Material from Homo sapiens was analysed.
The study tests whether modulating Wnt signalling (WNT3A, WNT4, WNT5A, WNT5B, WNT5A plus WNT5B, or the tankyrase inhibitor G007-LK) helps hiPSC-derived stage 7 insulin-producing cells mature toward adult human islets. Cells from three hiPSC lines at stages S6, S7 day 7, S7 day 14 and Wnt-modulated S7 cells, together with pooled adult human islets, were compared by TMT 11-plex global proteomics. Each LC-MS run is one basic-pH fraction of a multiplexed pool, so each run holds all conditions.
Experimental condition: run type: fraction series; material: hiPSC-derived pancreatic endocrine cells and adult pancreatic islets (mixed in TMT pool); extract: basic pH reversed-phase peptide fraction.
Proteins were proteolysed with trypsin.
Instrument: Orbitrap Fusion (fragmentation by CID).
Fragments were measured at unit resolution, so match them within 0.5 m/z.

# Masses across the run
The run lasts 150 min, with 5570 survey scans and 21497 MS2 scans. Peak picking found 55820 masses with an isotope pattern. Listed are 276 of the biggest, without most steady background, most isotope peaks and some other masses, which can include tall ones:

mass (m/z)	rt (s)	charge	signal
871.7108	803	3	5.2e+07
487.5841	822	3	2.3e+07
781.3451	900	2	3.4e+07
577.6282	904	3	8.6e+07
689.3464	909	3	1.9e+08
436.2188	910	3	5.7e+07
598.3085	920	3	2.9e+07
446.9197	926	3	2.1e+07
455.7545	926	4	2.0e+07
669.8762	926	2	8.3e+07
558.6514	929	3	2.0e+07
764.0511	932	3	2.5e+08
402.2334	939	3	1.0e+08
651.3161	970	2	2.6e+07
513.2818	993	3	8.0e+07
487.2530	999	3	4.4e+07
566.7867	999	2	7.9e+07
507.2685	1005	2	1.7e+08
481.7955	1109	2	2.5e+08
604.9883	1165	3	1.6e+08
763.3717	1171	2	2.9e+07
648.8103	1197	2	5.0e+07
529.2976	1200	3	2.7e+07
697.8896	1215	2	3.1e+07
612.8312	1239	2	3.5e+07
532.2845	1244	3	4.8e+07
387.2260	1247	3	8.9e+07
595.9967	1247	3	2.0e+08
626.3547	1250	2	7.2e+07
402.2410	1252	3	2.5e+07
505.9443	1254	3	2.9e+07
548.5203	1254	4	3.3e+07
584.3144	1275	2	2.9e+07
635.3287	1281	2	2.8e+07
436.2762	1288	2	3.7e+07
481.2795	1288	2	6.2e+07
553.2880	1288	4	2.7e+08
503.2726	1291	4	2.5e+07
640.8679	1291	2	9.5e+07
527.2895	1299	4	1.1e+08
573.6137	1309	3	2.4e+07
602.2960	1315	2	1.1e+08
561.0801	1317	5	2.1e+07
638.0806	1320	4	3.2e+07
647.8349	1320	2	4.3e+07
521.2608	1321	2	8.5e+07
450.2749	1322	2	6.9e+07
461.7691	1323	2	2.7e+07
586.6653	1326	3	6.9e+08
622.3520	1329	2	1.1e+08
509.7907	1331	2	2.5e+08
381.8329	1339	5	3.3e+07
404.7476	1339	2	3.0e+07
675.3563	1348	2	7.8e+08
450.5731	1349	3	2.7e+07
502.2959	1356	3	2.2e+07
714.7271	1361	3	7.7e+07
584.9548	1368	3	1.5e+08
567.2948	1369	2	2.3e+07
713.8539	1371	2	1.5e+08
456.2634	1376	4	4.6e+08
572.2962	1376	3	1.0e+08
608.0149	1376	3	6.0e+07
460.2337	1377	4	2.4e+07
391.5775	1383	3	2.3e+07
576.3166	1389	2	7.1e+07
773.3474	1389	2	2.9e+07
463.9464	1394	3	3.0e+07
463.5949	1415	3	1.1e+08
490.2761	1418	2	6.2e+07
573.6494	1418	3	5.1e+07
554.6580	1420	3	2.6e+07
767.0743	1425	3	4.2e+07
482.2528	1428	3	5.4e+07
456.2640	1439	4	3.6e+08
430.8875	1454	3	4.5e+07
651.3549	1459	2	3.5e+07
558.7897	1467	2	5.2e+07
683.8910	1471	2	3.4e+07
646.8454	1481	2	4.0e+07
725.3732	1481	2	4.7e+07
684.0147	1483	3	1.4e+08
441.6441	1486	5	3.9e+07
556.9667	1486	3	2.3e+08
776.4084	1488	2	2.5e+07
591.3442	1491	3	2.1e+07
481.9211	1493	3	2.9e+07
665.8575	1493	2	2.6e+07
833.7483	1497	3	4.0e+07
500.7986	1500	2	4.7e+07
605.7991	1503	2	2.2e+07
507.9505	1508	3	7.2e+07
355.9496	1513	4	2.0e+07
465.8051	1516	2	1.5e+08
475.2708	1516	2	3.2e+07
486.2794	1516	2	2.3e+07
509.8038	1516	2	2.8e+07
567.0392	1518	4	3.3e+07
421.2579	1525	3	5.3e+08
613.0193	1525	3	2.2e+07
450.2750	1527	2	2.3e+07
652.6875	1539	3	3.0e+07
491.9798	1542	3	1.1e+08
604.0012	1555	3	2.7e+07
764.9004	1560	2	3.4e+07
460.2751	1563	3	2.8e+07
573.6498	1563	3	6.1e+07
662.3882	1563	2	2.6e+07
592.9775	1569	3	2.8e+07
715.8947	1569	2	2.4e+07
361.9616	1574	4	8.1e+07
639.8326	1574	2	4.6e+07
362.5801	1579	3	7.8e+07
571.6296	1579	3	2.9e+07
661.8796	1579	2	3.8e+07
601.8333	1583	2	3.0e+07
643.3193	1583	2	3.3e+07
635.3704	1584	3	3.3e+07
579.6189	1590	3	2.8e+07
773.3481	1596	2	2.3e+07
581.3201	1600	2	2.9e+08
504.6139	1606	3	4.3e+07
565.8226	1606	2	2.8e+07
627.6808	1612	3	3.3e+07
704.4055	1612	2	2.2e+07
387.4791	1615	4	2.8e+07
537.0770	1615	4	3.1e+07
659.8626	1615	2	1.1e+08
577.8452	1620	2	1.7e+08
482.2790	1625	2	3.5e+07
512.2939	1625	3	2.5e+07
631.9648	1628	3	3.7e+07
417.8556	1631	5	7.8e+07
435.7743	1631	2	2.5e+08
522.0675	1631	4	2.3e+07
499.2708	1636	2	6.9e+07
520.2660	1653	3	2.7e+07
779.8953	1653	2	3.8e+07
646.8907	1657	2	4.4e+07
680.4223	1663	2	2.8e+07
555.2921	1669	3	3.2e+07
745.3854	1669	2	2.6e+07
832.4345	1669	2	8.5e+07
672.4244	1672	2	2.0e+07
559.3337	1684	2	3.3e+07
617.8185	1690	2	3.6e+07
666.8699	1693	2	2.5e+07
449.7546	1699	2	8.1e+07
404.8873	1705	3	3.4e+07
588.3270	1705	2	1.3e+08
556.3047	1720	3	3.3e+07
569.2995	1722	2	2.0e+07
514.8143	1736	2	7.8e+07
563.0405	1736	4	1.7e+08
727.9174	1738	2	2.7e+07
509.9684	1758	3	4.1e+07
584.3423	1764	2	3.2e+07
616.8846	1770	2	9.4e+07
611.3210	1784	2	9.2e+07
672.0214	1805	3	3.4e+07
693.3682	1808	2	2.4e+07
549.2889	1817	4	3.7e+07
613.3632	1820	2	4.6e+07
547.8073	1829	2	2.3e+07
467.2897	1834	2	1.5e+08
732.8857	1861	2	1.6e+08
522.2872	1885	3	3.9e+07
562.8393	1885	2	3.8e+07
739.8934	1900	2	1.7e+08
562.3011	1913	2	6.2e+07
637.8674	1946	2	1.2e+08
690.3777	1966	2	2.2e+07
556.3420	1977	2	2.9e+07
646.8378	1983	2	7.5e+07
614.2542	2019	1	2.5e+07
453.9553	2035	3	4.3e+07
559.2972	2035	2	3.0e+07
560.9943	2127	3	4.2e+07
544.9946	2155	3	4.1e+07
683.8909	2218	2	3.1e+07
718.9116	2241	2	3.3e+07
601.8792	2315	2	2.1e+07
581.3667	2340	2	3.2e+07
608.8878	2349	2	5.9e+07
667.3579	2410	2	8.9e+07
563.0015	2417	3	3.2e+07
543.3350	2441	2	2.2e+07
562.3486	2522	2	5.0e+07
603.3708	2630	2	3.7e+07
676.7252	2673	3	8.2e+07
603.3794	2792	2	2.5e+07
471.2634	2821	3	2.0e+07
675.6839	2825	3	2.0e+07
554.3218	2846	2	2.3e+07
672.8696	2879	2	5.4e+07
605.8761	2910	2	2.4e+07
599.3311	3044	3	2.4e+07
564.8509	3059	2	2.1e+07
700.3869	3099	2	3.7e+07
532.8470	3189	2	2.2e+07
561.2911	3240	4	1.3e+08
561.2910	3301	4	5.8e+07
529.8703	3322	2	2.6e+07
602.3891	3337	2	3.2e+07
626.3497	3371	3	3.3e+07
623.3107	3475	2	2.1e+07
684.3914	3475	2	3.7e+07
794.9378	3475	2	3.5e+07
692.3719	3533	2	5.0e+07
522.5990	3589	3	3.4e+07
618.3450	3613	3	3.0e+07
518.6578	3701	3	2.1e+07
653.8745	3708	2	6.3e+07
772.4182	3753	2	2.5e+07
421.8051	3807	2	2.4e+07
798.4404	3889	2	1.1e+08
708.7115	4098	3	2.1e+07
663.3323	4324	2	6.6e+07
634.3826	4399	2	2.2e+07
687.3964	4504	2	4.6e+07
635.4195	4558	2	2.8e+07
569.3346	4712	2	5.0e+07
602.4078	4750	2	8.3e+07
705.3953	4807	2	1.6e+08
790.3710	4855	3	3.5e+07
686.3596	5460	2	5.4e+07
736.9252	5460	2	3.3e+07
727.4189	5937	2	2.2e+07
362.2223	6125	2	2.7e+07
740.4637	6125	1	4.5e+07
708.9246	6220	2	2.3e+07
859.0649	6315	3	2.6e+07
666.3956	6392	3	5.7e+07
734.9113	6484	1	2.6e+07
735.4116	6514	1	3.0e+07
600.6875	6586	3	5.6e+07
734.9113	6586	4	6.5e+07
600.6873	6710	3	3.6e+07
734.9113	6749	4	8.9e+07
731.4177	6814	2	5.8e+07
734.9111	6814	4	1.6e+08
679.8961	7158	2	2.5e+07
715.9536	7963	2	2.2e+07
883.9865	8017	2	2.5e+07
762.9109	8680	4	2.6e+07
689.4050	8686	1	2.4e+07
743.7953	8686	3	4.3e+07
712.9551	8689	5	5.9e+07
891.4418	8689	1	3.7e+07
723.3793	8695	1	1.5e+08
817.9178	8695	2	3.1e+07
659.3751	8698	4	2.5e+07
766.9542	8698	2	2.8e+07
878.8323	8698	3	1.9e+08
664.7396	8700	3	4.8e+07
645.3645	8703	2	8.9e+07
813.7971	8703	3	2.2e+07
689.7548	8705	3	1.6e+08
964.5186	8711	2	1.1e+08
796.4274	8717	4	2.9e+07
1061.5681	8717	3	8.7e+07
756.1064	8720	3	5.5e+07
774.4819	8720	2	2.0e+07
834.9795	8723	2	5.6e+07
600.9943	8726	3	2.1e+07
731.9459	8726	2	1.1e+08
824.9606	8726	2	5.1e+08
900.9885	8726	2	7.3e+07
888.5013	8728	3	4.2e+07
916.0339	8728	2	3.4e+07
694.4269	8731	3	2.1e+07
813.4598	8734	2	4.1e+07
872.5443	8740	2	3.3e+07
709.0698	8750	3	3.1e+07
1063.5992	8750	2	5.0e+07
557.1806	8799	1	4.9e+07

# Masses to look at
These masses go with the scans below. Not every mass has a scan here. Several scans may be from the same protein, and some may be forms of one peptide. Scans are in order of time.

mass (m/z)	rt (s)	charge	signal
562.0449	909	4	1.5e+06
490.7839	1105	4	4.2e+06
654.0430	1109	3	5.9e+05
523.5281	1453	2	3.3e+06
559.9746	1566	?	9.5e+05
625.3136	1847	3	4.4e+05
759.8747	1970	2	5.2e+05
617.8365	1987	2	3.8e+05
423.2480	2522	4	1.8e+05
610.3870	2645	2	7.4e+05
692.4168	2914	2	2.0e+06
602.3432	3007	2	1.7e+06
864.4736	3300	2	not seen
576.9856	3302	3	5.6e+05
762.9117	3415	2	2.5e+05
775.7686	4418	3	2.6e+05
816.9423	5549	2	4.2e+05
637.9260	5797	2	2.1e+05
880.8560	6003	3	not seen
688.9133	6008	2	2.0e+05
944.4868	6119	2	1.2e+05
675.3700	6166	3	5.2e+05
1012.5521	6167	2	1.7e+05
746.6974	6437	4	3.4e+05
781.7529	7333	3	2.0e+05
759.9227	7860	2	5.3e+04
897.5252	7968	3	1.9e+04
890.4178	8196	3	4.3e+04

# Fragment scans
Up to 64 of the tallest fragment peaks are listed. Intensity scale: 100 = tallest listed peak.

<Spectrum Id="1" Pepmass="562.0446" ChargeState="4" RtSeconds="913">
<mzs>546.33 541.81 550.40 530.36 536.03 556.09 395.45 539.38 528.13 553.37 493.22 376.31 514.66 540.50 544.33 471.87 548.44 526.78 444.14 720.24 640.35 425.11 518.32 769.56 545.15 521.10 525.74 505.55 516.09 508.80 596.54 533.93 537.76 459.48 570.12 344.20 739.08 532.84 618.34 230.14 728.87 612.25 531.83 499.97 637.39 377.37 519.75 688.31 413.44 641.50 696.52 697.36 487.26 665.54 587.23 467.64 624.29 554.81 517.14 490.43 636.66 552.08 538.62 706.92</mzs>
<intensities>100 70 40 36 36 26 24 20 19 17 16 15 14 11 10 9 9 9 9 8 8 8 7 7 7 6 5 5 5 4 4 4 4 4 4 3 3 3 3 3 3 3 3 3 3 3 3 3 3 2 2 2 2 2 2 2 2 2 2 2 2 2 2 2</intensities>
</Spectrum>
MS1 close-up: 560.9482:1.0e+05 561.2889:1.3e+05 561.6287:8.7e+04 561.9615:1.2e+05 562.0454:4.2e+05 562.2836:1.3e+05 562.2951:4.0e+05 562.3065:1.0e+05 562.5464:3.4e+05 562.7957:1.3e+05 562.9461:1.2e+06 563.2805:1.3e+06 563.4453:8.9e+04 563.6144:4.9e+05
Peak assignments:
376.31: y1
539.38: y2
640.35: y3
769.56: y4
728.87: y10(2+)
395.45: b3(2+)
528.13: b5(2+)
444.14: b8(3+)
493.22: b9(3+)
536.03: b10(3+)
377.37: y1 iso1
641.50: y3 iso1
Candidate: [+229.1629]-SK[+229.1629]DQHAM[+15.9949]GM[+15.9949]ETYK[+229.1629]
P(correct): 99%
Source protein: Ubiquitin carboxyl-terminal hydrolase 34 (USP34, Q70CQ2)

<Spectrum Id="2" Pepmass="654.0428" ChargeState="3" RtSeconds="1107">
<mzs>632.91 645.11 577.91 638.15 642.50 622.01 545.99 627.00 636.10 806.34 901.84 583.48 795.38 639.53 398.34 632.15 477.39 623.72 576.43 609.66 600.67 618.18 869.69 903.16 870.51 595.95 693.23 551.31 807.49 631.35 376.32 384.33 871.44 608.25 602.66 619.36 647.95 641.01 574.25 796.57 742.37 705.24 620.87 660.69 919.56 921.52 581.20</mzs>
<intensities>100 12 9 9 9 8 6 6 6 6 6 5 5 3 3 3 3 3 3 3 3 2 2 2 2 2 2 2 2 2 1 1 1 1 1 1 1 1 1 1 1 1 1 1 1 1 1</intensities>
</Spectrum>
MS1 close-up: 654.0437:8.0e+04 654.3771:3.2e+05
Peak assignments:
477.39: y2
576.43: y3
806.34: y5
583.48: y8(2+)
795.38: b3
398.34: b3(2+)
577.91: b6(2+)
796.57: b3 iso1
807.49: y5 iso1
Candidate: [+229.1629]-AK[+229.1629]HPM[+15.9949]DTEVTK[+229.1629]
P(correct): 99%
Source protein: AP-2 complex subunit alpha-2 (AP2A2, O94973)

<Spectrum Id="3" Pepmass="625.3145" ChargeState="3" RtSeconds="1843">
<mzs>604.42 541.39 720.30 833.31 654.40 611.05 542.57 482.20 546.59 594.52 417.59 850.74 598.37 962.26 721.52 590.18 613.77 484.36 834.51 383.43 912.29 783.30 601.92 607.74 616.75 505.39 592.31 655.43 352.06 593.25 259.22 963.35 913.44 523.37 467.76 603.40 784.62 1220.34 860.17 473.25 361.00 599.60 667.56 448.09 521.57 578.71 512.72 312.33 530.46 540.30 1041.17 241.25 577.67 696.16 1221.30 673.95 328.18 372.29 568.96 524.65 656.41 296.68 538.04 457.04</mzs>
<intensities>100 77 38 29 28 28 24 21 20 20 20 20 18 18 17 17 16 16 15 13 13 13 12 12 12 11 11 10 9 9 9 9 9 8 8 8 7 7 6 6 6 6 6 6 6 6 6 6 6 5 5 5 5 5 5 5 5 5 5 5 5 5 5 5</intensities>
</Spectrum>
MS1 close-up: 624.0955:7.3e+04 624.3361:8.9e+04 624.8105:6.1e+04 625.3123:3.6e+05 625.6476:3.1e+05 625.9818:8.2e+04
Peak assignments:
484.36: y4
541.39: y5
654.40: y6
783.30: y7
912.29: y8
577.67: y10(2+)
505.39: b2
592.31: b3
720.30: b4
833.31: b5
962.26: b6
546.59: b7(2+)
1220.34: b8
611.05: b8(2+)
667.56: b9(2+)
850.74: b13(2+)
601.92: b8-18(2+)
542.57: y5 iso1
655.43: y6 iso1
834.51: b5 iso1
913.44: y8 iso1
963.35: b6 iso1
1221.30: b8 iso1
Candidate: [+229.1629]-QM[+15.9949]SQLEEELGTAHR
P(correct): 99%
Source protein: Liprin-alpha-3 (PPFIA3, O75145)

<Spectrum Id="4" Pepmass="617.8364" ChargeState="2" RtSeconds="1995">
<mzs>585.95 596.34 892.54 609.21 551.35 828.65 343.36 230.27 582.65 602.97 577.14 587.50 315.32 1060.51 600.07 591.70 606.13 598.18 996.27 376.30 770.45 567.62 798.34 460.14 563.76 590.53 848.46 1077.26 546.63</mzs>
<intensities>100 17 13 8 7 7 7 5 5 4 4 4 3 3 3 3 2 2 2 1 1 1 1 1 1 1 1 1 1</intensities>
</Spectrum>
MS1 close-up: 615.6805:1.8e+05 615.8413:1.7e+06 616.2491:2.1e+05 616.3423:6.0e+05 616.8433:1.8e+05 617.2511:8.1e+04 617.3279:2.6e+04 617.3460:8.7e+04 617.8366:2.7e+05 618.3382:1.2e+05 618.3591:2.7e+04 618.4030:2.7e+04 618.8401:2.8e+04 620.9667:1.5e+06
Peak assignments:
892.54: y8
343.36: b1
1060.51: b8
315.32: a1
Candidate: [+229.1629]-LPSGTIM[+15.9949]DR
P(correct): 45%
Source protein: Ubiquitin conjugation factor E4 B (UBE4B, O95155), if the peptide is right

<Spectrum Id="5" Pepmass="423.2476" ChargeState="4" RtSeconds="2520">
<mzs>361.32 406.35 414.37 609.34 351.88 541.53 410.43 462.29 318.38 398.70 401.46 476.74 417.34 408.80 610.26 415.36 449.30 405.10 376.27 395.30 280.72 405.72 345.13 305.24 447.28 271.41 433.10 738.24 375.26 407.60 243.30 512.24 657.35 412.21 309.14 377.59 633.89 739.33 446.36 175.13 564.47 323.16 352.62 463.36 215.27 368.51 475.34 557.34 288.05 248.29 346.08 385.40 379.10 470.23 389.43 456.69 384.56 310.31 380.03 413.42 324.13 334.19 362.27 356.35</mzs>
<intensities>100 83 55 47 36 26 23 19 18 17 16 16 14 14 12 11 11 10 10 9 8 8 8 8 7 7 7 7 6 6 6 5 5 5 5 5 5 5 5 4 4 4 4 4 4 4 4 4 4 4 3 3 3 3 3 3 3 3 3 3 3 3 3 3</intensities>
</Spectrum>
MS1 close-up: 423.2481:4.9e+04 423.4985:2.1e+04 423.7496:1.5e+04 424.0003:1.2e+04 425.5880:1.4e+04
Peak assignments:
175.13: y1
375.26: y3
462.29: y4
609.34: y5
738.24: y6
449.30: y9(3+)
345.13: b1
351.88: b2(2+)
476.74: b4(2+)
541.53: b5(2+)
361.32: b5(3+)
410.43: b6(3+)
417.34: y7-18(2+)
463.36: y4 iso1
610.26: y5 iso1
Candidate: [+229.1629]-DK[+229.1629]HLEFSSLR
P(correct): 99%
Source protein: Histone acetyltransferase p300 (EP300, Q09472)

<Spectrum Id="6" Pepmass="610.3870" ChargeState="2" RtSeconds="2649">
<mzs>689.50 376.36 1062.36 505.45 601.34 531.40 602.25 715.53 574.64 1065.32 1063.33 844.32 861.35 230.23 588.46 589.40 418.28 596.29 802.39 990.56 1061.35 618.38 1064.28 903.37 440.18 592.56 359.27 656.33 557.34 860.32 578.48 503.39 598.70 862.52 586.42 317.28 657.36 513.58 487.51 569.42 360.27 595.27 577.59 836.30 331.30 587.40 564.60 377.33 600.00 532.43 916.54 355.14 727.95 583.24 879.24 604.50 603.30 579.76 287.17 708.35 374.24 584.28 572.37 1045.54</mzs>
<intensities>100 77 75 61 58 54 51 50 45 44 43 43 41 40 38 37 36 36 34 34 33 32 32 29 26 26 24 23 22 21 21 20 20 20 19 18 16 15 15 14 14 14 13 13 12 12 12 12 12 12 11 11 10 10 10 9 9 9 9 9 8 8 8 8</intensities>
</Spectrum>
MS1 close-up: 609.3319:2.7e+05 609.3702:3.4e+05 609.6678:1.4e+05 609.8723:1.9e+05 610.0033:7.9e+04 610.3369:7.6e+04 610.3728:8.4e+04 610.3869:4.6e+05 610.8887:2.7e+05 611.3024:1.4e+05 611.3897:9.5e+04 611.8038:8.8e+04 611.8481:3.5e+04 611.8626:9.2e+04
Peak assignments:
376.36: y1
505.45: y2
618.38: y3
689.50: y4
802.39: y5
317.28: b1
418.28: b2
531.40: b3
715.53: b5
359.27: y1-17
503.39: a3
601.34: parent-18(2+)
377.33: y1 iso1
532.43: b3 iso1
Candidate: [+229.1629]-STIAIEK[+229.1629]
P(correct): 99%
Source protein: Ubiquitin conjugation factor E4 B (UBE4B, O95155)

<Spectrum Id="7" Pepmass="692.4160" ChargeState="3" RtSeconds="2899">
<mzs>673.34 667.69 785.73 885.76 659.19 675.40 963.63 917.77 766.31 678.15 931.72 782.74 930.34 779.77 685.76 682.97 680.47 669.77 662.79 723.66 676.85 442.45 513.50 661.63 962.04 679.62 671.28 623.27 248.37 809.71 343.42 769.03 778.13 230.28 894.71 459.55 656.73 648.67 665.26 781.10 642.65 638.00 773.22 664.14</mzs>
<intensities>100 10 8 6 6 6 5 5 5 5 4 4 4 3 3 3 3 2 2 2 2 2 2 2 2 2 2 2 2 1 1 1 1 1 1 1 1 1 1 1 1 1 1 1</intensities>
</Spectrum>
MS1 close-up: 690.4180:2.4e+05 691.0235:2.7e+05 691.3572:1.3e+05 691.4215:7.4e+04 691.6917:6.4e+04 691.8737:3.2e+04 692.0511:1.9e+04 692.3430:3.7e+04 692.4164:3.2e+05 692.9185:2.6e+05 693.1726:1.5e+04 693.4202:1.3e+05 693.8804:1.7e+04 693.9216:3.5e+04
Peak assignments: none made
Candidate: no peptide assigned

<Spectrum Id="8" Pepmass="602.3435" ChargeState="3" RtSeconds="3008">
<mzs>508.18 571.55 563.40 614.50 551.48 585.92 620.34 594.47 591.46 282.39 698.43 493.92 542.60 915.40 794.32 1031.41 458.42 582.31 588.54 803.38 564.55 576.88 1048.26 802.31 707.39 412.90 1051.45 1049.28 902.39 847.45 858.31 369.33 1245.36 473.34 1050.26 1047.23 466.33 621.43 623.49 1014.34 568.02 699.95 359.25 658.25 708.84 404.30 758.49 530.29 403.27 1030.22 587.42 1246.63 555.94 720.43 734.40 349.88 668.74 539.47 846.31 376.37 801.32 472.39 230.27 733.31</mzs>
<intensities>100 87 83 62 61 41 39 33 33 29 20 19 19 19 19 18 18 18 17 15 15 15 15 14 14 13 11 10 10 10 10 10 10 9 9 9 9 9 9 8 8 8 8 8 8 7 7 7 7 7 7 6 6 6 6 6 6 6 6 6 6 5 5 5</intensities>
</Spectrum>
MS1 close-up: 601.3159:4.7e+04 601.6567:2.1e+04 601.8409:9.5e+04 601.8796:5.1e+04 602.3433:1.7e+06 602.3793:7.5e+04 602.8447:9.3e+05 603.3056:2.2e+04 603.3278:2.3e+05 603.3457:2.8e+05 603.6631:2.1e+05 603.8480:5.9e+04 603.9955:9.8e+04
Peak assignments: none made
Candidate: no peptide assigned

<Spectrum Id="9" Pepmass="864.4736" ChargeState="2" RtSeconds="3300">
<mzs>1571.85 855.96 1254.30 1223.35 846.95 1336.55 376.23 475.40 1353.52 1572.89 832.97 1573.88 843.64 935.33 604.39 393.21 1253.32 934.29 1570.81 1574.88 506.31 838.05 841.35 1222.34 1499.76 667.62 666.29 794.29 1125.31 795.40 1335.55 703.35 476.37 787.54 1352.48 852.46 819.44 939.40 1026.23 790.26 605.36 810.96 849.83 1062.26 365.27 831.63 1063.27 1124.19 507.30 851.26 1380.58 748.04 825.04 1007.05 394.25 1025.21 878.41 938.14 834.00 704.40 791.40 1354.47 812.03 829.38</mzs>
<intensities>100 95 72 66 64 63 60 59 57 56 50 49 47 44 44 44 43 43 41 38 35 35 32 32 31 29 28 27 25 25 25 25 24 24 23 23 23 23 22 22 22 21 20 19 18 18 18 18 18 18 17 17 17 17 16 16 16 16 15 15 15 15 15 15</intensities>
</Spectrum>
Peak assignments:
376.23: y1
475.40: y2
604.39: y3
703.35: y4
790.26: y5
934.29: y7
1222.34: y9
393.21: b1
506.31: b2
666.29: b3
794.29: b4
851.26: b5
1352.48: b10
365.27: a1
1335.55: y10 or b10-17
394.25: b1 iso1
476.37: y2 iso1
605.36: y3 iso1
Candidate: [+229.1629]-YLC[+57.0215]QGSSVEVK[+229.1629]
P(correct): 99%
Source protein: Cullin-7 (CUL7, Q14999)

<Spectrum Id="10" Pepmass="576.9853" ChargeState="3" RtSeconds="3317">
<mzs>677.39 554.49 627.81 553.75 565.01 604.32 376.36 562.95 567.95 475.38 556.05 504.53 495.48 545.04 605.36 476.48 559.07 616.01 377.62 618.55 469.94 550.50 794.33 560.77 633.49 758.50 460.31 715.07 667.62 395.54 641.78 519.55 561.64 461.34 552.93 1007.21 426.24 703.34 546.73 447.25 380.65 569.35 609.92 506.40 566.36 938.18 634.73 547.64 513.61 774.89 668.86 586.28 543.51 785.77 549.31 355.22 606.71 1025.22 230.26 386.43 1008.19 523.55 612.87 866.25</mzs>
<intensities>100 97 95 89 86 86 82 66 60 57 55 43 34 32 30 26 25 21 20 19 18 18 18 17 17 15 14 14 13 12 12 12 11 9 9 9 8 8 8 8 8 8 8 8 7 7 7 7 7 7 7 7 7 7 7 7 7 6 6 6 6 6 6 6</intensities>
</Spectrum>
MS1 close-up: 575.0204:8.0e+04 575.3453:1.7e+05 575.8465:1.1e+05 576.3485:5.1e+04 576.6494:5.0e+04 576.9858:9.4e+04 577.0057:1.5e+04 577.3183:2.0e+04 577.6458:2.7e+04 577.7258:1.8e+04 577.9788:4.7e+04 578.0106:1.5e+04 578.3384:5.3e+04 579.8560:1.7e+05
Peak assignments:
376.36: y1
475.38: y2
604.32: y3
703.34: y4
395.54: y5(2+)
506.40: b2
794.33: b4
426.24: b5(2+)
469.94: b6(2+)
562.95: b8(2+)
586.28: y3-18
504.53: b7-18(2+)
553.75: b8-18(2+)
618.55: b9-18(2+)
605.36: y3 iso1
Candidate: [+229.1629]-YLC[+57.0215]QGSSVEVK[+229.1629] with an M+1 precursor
P(correct): 98%
Source protein: Cullin-7 (CUL7, Q14999)

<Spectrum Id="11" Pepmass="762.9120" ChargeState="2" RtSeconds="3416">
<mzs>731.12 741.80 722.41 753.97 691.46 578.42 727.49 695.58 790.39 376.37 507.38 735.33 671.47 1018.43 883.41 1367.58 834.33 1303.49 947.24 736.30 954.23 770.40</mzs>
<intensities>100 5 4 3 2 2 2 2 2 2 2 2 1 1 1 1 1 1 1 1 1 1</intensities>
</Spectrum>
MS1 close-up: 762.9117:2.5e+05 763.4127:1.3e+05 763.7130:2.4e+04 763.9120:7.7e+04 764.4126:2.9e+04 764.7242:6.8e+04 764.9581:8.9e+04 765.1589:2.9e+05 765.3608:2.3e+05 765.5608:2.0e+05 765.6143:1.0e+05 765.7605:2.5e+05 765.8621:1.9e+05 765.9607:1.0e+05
Peak assignments:
376.37: y1
507.38: y2
691.46: y4
735.33: b4
753.97: parent-18(2+)
Candidate: [+229.1629]-DM[+15.9949]NEVLAMK[+229.1629]
P(correct): 90%
Source protein: Ankyrin repeat and MYND domain-containing protein 2 (ANKMY2, Q8IV38)

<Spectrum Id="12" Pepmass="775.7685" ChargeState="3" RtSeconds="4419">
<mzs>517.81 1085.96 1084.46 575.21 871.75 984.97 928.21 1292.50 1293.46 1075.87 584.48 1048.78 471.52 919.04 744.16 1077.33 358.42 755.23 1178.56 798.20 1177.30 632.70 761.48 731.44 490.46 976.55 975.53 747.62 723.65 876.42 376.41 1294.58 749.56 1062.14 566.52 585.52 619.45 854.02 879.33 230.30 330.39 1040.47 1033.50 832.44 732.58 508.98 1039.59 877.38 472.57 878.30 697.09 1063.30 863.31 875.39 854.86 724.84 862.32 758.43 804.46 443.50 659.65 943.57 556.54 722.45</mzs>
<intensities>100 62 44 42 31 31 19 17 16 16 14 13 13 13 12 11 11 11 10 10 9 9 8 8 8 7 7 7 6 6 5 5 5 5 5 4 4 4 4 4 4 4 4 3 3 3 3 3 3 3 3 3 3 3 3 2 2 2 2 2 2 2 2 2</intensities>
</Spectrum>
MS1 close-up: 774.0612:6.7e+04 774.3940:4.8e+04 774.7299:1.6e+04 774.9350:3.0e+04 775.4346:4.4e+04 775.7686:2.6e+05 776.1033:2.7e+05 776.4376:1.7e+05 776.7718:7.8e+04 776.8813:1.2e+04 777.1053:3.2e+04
Peak assignments:
376.41: y1
490.46: y2
619.45: y3
976.55: y4
517.81: y5(2+)
575.21: y6(2+)
632.70: y7(2+)
697.09: y8(2+)
747.62: y9(2+)
798.20: y10(2+)
871.75: y11(2+)
928.21: y12(2+)
984.97: y13(2+)
471.52: b2
584.48: b3
731.44: b4
1292.50: b9
854.02: b11(2+)
566.52: b3-18
330.39: a1
443.50: a2
556.54: a3
358.42: b1 or y1-18
472.57: b2 iso1
585.52: b3 iso1
732.58: b4 iso1
1293.46: b9 iso1
Candidate: [+229.1629]-QLIFTTEDN[+0.9840]GK[+229.1629]ENK[+229.1629]
P(correct): 98%
Source protein: Translin-associated protein X (TSNAX, Q99598)

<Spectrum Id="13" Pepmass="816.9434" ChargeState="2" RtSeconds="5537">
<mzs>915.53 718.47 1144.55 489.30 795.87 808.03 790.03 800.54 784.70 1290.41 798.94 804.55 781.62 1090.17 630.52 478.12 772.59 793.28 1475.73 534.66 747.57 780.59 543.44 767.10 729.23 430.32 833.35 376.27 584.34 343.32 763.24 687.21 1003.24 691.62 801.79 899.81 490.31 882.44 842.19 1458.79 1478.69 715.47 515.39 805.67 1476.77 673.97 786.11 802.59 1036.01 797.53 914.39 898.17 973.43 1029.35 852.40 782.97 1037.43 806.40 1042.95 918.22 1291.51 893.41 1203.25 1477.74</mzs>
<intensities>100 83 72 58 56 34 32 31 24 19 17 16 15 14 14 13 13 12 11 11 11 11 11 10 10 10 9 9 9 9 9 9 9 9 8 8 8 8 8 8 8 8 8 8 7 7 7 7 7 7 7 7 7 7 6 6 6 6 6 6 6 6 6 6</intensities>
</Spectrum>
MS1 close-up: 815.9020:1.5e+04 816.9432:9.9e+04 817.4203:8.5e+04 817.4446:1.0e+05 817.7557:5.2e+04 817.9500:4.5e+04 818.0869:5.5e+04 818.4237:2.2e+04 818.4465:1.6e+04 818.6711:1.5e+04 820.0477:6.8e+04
Peak assignments:
489.30: y4
718.47: y7
833.35: y8
1290.41: y13
343.32: b1
430.32: b2
543.44: b3
630.52: b4
687.21: b5
800.54: b6
915.53: b7
1144.55: b10
1458.79: b13
515.39: a3
772.59: a6
808.03: parent-18(2+)
490.31: y4 iso1
1291.51: y13 iso1
Candidate: [+229.1629]-LSLSGLDGGDSINR
P(correct): 99%
Source protein: Ubiquitin carboxyl-terminal hydrolase 34 (USP34, Q70CQ2)

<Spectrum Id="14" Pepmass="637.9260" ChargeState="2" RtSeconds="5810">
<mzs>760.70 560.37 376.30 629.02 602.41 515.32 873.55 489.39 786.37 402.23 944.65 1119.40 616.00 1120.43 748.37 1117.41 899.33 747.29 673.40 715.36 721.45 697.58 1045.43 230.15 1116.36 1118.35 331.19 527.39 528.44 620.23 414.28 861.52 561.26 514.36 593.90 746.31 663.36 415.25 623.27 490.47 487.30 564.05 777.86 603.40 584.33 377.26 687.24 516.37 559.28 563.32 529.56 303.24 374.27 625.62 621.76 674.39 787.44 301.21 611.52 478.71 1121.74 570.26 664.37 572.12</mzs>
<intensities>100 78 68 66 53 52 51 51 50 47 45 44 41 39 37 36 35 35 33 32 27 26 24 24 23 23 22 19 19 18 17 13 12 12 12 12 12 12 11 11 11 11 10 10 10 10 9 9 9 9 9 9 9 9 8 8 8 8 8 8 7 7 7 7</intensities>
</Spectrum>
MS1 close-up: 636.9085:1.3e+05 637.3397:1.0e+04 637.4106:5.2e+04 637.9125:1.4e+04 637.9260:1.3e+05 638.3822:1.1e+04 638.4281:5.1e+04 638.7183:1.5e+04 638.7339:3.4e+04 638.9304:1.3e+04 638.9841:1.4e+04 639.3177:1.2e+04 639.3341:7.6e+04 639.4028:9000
Peak assignments:
376.30: y1
489.39: y2
560.37: y3
673.40: y4
760.70: y5
873.55: y6
944.65: y7
331.19: b1
402.23: b2
515.32: b3
602.41: b4
715.36: b5
786.37: b6
584.33: b4-18
303.24: a1
374.27: a2
487.30: a3
629.02: parent-18(2+)
377.26: y1 iso1
490.47: y2 iso1
516.37: b3 iso1
561.26: y3 iso1
603.40: b4 iso1
674.39: y4 iso1
787.44: b6 iso1
Candidate: [+229.1629]-TALSIALK[+229.1629]
P(correct): 99%
Source protein: KN motif and ankyrin repeat domain-containing protein 4 (KANK4, Q5T7N3)

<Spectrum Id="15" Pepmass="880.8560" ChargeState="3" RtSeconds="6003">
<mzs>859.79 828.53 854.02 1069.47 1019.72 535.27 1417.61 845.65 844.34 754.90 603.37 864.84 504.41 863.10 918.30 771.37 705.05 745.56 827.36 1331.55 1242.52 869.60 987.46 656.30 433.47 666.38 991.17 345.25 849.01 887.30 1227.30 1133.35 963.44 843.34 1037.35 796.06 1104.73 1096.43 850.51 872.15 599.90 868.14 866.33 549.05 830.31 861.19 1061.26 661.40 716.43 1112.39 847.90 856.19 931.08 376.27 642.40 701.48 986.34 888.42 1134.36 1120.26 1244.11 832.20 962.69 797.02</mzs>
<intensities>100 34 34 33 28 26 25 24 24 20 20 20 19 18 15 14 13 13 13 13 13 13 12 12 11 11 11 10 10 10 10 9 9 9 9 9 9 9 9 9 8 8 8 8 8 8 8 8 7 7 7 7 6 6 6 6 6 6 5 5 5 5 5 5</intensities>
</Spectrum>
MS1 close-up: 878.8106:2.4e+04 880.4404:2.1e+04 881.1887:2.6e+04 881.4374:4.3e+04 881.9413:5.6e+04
Peak assignments:
376.27: y1
433.47: y2
504.41: y3
603.37: y4
716.43: y5
549.05: b6(2+)
661.40: b9(2+)
705.05: b10(2+)
754.90: b11(2+)
1019.72: b16(2+)
1069.47: b17(2+)
1104.73: b18(2+)
869.60: y7-18
745.56: b11-18(2+)
963.44: b15(2+) or y18(2+)
1133.35: b19(2+) or y19-18(2+)
Candidate: [+229.1629]-QK[+229.1629]QPGVGPASVM[+15.9949]VGNLVAGK[+229.1629]
P(correct): 99%
Source protein: Disco-interacting protein 2 homolog B (DIP2B, Q9P265)

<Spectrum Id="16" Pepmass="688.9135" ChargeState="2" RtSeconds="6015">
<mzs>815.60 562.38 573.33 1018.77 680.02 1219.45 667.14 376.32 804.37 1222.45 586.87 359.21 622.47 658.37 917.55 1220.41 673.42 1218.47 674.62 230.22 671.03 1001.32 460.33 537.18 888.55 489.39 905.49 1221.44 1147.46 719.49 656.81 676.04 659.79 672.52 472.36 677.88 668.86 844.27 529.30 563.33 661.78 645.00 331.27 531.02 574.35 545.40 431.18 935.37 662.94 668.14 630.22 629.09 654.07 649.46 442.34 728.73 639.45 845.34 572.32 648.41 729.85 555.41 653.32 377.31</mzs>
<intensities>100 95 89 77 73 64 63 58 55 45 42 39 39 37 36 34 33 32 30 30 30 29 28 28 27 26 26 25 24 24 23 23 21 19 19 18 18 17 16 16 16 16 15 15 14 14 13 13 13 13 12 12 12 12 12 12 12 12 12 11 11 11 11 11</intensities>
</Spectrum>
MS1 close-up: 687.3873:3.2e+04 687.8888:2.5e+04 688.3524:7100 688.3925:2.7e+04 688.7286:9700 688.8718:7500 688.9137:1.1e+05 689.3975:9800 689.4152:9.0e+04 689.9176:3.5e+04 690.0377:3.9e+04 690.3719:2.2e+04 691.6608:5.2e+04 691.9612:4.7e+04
Peak assignments:
376.32: y1
562.38: y2
804.37: y4
917.55: y5
1018.77: y6
359.21: b1
460.33: b2
573.33: b3
815.60: b5
673.42: y3-18
442.34: b2-18
555.41: b3-18
331.27: a1
545.40: a3
680.02: parent-18(2+)
377.31: y1 iso1
563.33: y2 iso1
574.35: b3 iso1
Candidate: [+229.1629]-ETLIEWK[+229.1629]
P(correct): 90%
Source protein: Putative RNA polymerase II subunit B1 CTD phosphatase RPAP2 (RPAP2, Q8IXW5)

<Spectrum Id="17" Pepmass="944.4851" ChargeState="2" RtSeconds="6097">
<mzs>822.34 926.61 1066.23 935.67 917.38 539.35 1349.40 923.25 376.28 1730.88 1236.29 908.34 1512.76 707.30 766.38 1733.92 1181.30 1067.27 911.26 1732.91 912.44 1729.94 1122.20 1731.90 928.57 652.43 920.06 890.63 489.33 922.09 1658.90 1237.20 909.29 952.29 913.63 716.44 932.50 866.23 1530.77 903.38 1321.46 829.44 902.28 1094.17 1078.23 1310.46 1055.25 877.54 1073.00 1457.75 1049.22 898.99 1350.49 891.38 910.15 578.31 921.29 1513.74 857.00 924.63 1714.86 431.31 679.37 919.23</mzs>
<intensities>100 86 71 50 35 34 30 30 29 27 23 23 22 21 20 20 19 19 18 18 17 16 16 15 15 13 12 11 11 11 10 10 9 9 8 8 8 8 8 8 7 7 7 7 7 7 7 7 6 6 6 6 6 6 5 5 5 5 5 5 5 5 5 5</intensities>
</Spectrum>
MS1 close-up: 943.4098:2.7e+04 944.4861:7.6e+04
Peak assignments:
376.28: y1
539.35: y2
652.43: y3
766.38: y4
952.29: y5
1066.23: y6
1181.30: y7
1310.46: y8
1457.75: y9
431.31: b3
578.31: b4
707.30: b5
822.34: b6
1122.20: b8
1236.29: b9
1349.40: b10
1512.76: b11
919.23: b7-17
679.37: a5
908.34: a7
1321.46: a10
935.67: parent-18(2+)
1067.27: y6 iso1
1237.20: b9 iso1
1350.49: b10 iso1
1513.74: b11 iso1
Candidate: [+229.1629]-GGSFEN[+0.9840]NWNIYK[+229.1629]
P(correct): 98%
Source protein: ATP-dependent 6-phosphofructokinase, liver type (PFKL, P17858)

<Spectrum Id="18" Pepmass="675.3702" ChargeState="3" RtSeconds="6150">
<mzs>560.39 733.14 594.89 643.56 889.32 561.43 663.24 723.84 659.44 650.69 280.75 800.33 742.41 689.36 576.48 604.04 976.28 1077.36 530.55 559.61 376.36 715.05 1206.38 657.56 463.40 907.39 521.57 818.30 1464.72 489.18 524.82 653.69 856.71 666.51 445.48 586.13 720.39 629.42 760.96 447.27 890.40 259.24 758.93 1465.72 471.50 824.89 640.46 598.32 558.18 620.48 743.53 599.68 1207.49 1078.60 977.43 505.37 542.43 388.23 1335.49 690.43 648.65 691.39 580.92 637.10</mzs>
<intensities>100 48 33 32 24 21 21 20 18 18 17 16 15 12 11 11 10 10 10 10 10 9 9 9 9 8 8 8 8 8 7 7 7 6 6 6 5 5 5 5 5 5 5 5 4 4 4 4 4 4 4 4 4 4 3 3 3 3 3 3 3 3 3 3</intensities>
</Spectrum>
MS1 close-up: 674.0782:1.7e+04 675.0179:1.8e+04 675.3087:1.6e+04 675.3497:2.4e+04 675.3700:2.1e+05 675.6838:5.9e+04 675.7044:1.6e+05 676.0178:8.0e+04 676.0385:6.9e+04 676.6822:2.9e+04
Peak assignments:
376.36: y1
463.40: y2
560.39: y3
280.75: y3(2+)
689.36: y4
818.30: y5
524.82: y7(2+)
629.42: b4
742.41: b5
889.32: b6
976.28: b7
1077.36: b8
1206.38: b9
604.04: b9(2+)
1335.49: b10
1464.72: b11
733.14: b11(2+)
824.89: b13(2+)
542.43: y3-18
800.33: y5-18
530.55: b8-18(2+)
594.89: b9-18(2+)
659.44: b10-18(2+)
723.84: b11-18(2+)
561.43: y3 iso1
690.43: y4 iso1
743.53: b5 iso1
890.40: b6 iso1
977.43: b7 iso1
1207.49: b9 iso1
1465.72: b11 iso1
Candidate: [+229.1629]-LQGTLFSTEEEPSK[+229.1629]
P(correct): 99%
Source protein: Carbonic anhydrase 14 (CA14, Q9ULX7)

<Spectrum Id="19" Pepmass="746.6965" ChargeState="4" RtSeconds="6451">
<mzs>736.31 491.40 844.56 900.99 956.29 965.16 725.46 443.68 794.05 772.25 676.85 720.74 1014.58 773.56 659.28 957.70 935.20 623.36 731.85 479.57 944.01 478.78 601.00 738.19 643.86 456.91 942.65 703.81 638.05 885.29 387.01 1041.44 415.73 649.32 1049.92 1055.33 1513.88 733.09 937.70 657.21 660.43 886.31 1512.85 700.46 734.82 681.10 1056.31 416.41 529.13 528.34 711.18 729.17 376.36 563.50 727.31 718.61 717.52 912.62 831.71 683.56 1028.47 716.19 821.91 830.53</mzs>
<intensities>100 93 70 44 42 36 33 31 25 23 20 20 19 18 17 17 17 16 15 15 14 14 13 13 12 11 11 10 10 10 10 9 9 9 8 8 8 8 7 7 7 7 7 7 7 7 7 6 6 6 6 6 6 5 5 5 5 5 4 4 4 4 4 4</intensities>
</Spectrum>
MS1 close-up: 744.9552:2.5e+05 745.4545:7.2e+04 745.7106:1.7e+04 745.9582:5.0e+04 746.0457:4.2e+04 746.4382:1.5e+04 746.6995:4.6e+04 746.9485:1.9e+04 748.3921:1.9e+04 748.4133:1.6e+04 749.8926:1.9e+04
Peak assignments: none made
Candidate: unknown

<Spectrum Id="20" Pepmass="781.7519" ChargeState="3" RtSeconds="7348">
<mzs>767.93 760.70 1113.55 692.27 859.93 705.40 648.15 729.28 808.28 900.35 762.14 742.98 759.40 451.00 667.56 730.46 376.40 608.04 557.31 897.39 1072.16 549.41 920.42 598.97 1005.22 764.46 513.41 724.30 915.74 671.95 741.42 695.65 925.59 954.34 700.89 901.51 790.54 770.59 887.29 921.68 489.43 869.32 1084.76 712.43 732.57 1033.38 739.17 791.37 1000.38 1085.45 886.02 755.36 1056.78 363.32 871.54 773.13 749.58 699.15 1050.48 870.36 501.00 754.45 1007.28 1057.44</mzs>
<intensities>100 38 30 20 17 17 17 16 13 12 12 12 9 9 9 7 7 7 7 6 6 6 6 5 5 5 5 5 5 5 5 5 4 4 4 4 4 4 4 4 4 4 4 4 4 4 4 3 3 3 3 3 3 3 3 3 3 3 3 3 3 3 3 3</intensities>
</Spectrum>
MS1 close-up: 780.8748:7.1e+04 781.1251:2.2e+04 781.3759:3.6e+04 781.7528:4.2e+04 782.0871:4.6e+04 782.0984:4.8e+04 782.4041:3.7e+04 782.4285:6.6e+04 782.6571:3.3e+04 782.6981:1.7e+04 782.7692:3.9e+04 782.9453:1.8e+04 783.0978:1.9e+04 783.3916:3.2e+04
Peak assignments:
741.42: y4
869.32: y6
759.40: y12(2+)
667.56: y17(3+)
729.28: b5
897.39: b7
954.34: b8
808.28: b6-18 or y13(2+)
730.46: b5 iso1
Candidate: [+229.1629]-ITGLDPAGPM[+15.9949]FEGADIHK[+229.1629]
P(correct): 90%
Source protein: Endothelial lipase (LIPG, Q9Y5X9)

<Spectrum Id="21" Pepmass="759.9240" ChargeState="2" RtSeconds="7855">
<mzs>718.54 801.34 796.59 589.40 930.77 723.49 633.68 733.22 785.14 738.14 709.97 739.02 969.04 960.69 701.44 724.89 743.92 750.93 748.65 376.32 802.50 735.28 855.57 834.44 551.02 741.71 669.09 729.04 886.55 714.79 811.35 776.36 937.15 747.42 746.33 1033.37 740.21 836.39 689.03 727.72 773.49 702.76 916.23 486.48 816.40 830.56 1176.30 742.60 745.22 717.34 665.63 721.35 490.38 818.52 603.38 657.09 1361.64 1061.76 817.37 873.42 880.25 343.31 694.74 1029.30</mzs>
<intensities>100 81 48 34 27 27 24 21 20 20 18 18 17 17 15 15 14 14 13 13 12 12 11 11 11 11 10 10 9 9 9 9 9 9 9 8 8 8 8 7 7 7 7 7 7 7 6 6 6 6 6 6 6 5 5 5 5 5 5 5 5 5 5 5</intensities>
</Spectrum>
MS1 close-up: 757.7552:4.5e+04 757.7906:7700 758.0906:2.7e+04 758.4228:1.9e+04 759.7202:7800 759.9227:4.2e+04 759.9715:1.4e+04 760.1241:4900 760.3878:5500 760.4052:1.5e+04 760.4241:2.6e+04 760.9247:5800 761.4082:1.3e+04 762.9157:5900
Peak assignments:
589.40: y5
801.34: y7
343.31: b1
490.38: b2
603.38: b3
718.54: b4
930.77: b6
750.93: parent-18(2+)
802.50: y7 iso1
Candidate: [+229.1629]-LFLDPDTAIER
P(correct): 95%
Source protein: Enhancer of filamentation 1 (NEDD9, Q14511)

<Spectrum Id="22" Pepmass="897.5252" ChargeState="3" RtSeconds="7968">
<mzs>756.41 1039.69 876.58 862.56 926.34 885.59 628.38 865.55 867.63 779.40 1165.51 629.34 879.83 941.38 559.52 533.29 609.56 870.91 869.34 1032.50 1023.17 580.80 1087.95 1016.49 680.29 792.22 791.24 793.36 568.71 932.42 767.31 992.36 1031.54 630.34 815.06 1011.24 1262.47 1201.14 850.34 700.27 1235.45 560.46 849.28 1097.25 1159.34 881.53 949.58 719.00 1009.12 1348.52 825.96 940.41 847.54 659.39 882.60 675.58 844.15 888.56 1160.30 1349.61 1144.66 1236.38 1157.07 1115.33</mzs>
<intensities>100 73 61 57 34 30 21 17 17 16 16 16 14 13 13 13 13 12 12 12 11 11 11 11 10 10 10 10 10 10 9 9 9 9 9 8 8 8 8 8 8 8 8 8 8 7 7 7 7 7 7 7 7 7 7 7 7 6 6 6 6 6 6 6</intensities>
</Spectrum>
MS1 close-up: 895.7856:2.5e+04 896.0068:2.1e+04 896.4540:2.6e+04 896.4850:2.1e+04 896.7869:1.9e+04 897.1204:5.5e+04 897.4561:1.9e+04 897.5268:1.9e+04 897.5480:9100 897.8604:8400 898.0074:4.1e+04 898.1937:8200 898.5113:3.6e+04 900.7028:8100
Peak assignments:
992.36: y8
700.27: b10(2+)
850.34: b13(2+)
885.59: b14(2+)
949.58: b15(2+)
1031.54: b16(2+)
1087.95: b17(2+)
876.58: b14-18(2+)
559.52: a1
Candidate: [+229.1629]-K[+229.1629]VTITGTPAATQAAQYLITQR
P(correct): 90%
Source protein: RNA-binding protein Nova-1 (NOVA1, P51513)

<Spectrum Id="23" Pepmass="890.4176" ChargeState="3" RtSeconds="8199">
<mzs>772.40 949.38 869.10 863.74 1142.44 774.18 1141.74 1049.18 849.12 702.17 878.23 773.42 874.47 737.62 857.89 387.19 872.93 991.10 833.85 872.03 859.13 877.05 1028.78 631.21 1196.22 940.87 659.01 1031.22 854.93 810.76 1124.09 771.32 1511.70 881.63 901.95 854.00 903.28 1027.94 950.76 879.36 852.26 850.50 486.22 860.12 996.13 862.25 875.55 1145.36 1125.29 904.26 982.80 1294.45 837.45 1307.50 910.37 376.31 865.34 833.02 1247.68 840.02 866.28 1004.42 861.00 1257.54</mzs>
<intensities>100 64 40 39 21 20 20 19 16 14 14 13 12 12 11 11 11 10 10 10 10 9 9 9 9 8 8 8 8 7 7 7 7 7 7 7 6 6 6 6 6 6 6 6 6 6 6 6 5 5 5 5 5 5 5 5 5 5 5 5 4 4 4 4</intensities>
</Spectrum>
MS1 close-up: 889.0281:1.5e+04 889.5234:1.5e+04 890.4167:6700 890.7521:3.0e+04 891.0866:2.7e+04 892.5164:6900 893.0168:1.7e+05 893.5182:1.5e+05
Peak assignments:
486.22: y4
774.18: y6
1049.18: y8
1196.22: y9
949.38: y15(2+)
659.01: b4
772.40: b5
869.10: b6
1145.36: b8
702.17: b10(2+)
737.62: b11(2+)
810.76: b12(2+)
1028.78: b15(2+)
1142.44: b17(2+)
1257.54: b19(2+)
1031.22: y8-18
852.26: b6-17
631.21: a4
940.87: y15-17(2+) or y15-18(2+)
773.42: b5 iso1
Candidate: [+229.1629]-TSQLIPEM[+15.9949]QEAFFQC[+57.0215]QVC[+57.0215]AH
P(correct): 85%
Other candidates: [+229.1629]-TSQLIP[+15.9949]EMQEAFFQC[+57.0215]QVC[+57.0215]AH (15%)
Source protein: DNA replication licensing factor MCM4 (MCM4, P33991)

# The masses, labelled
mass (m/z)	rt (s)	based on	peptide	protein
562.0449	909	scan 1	[+229.1629]-SK[+229.1629]DQHAM[+15.9949]GM[+15.9949]ETYK[+229.1629]	USP34
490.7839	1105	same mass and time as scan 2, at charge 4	[+229.1629]-AK[+229.1629]HPM[+15.9949]DTEVTK[+229.1629]	AP2A2
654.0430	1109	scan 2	[+229.1629]-AK[+229.1629]HPM[+15.9949]DTEVTK[+229.1629]	AP2A2
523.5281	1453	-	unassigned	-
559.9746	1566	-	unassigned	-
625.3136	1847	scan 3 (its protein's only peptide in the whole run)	[+229.1629]-QM[+15.9949]SQLEEELGTAHR	PPFIA3 (rests on one peptide)
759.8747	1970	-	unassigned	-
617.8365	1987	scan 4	[+229.1629]-LPSGTIM[+15.9949]DR (only a guess)	UBE4B, if the peptide is right
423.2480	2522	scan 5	[+229.1629]-DK[+229.1629]HLEFSSLR	EP300
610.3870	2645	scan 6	[+229.1629]-STIAIEK[+229.1629]	UBE4B
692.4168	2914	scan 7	unassigned	-
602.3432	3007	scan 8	unassigned	-
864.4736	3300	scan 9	[+229.1629]-YLC[+57.0215]QGSSVEVK[+229.1629]	CUL7
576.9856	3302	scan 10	[+229.1629]-YLC[+57.0215]QGSSVEVK[+229.1629] with an M+1 precursor	CUL7
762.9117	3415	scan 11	[+229.1629]-DM[+15.9949]NEVLAMK[+229.1629]	ANKMY2
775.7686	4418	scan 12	[+229.1629]-QLIFTTEDN[+0.9840]GK[+229.1629]ENK[+229.1629]	TSNAX
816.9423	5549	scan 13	[+229.1629]-LSLSGLDGGDSINR	USP34
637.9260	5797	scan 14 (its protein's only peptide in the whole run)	[+229.1629]-TALSIALK[+229.1629]	KANK4 (rests on one peptide)
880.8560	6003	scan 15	[+229.1629]-QK[+229.1629]QPGVGPASVM[+15.9949]VGNLVAGK[+229.1629]	DIP2B
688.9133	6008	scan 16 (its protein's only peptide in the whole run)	[+229.1629]-ETLIEWK[+229.1629]	RPAP2 (rests on one peptide)
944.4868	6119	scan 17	[+229.1629]-GGSFEN[+0.9840]NWNIYK[+229.1629]	PFKL
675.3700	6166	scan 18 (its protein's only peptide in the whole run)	[+229.1629]-LQGTLFSTEEEPSK[+229.1629]	CA14 (rests on one peptide)
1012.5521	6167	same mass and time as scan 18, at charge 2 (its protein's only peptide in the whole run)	[+229.1629]-LQGTLFSTEEEPSK[+229.1629]	CA14 (rests on one peptide)
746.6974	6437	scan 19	unassigned	-
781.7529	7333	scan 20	[+229.1629]-ITGLDPAGPM[+15.9949]FEGADIHK[+229.1629]	LIPG
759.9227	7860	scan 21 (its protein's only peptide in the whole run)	[+229.1629]-LFLDPDTAIER	NEDD9 (rests on one peptide)
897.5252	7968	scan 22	[+229.1629]-K[+229.1629]VTITGTPAATQAAQYLITQR	NOVA1
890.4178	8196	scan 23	[+229.1629]-TSQLIPEM[+15.9949]QEAFFQC[+57.0215]QVC[+57.0215]AH (site uncertain)	MCM4

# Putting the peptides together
- Scans 1 and 13: 2 peptides of Ubiquitin carboxyl-terminal hydrolase 34 (USP34, Q70CQ2). These scans cover residues 1038-1050 and 1680-1693 of its 3546 residues.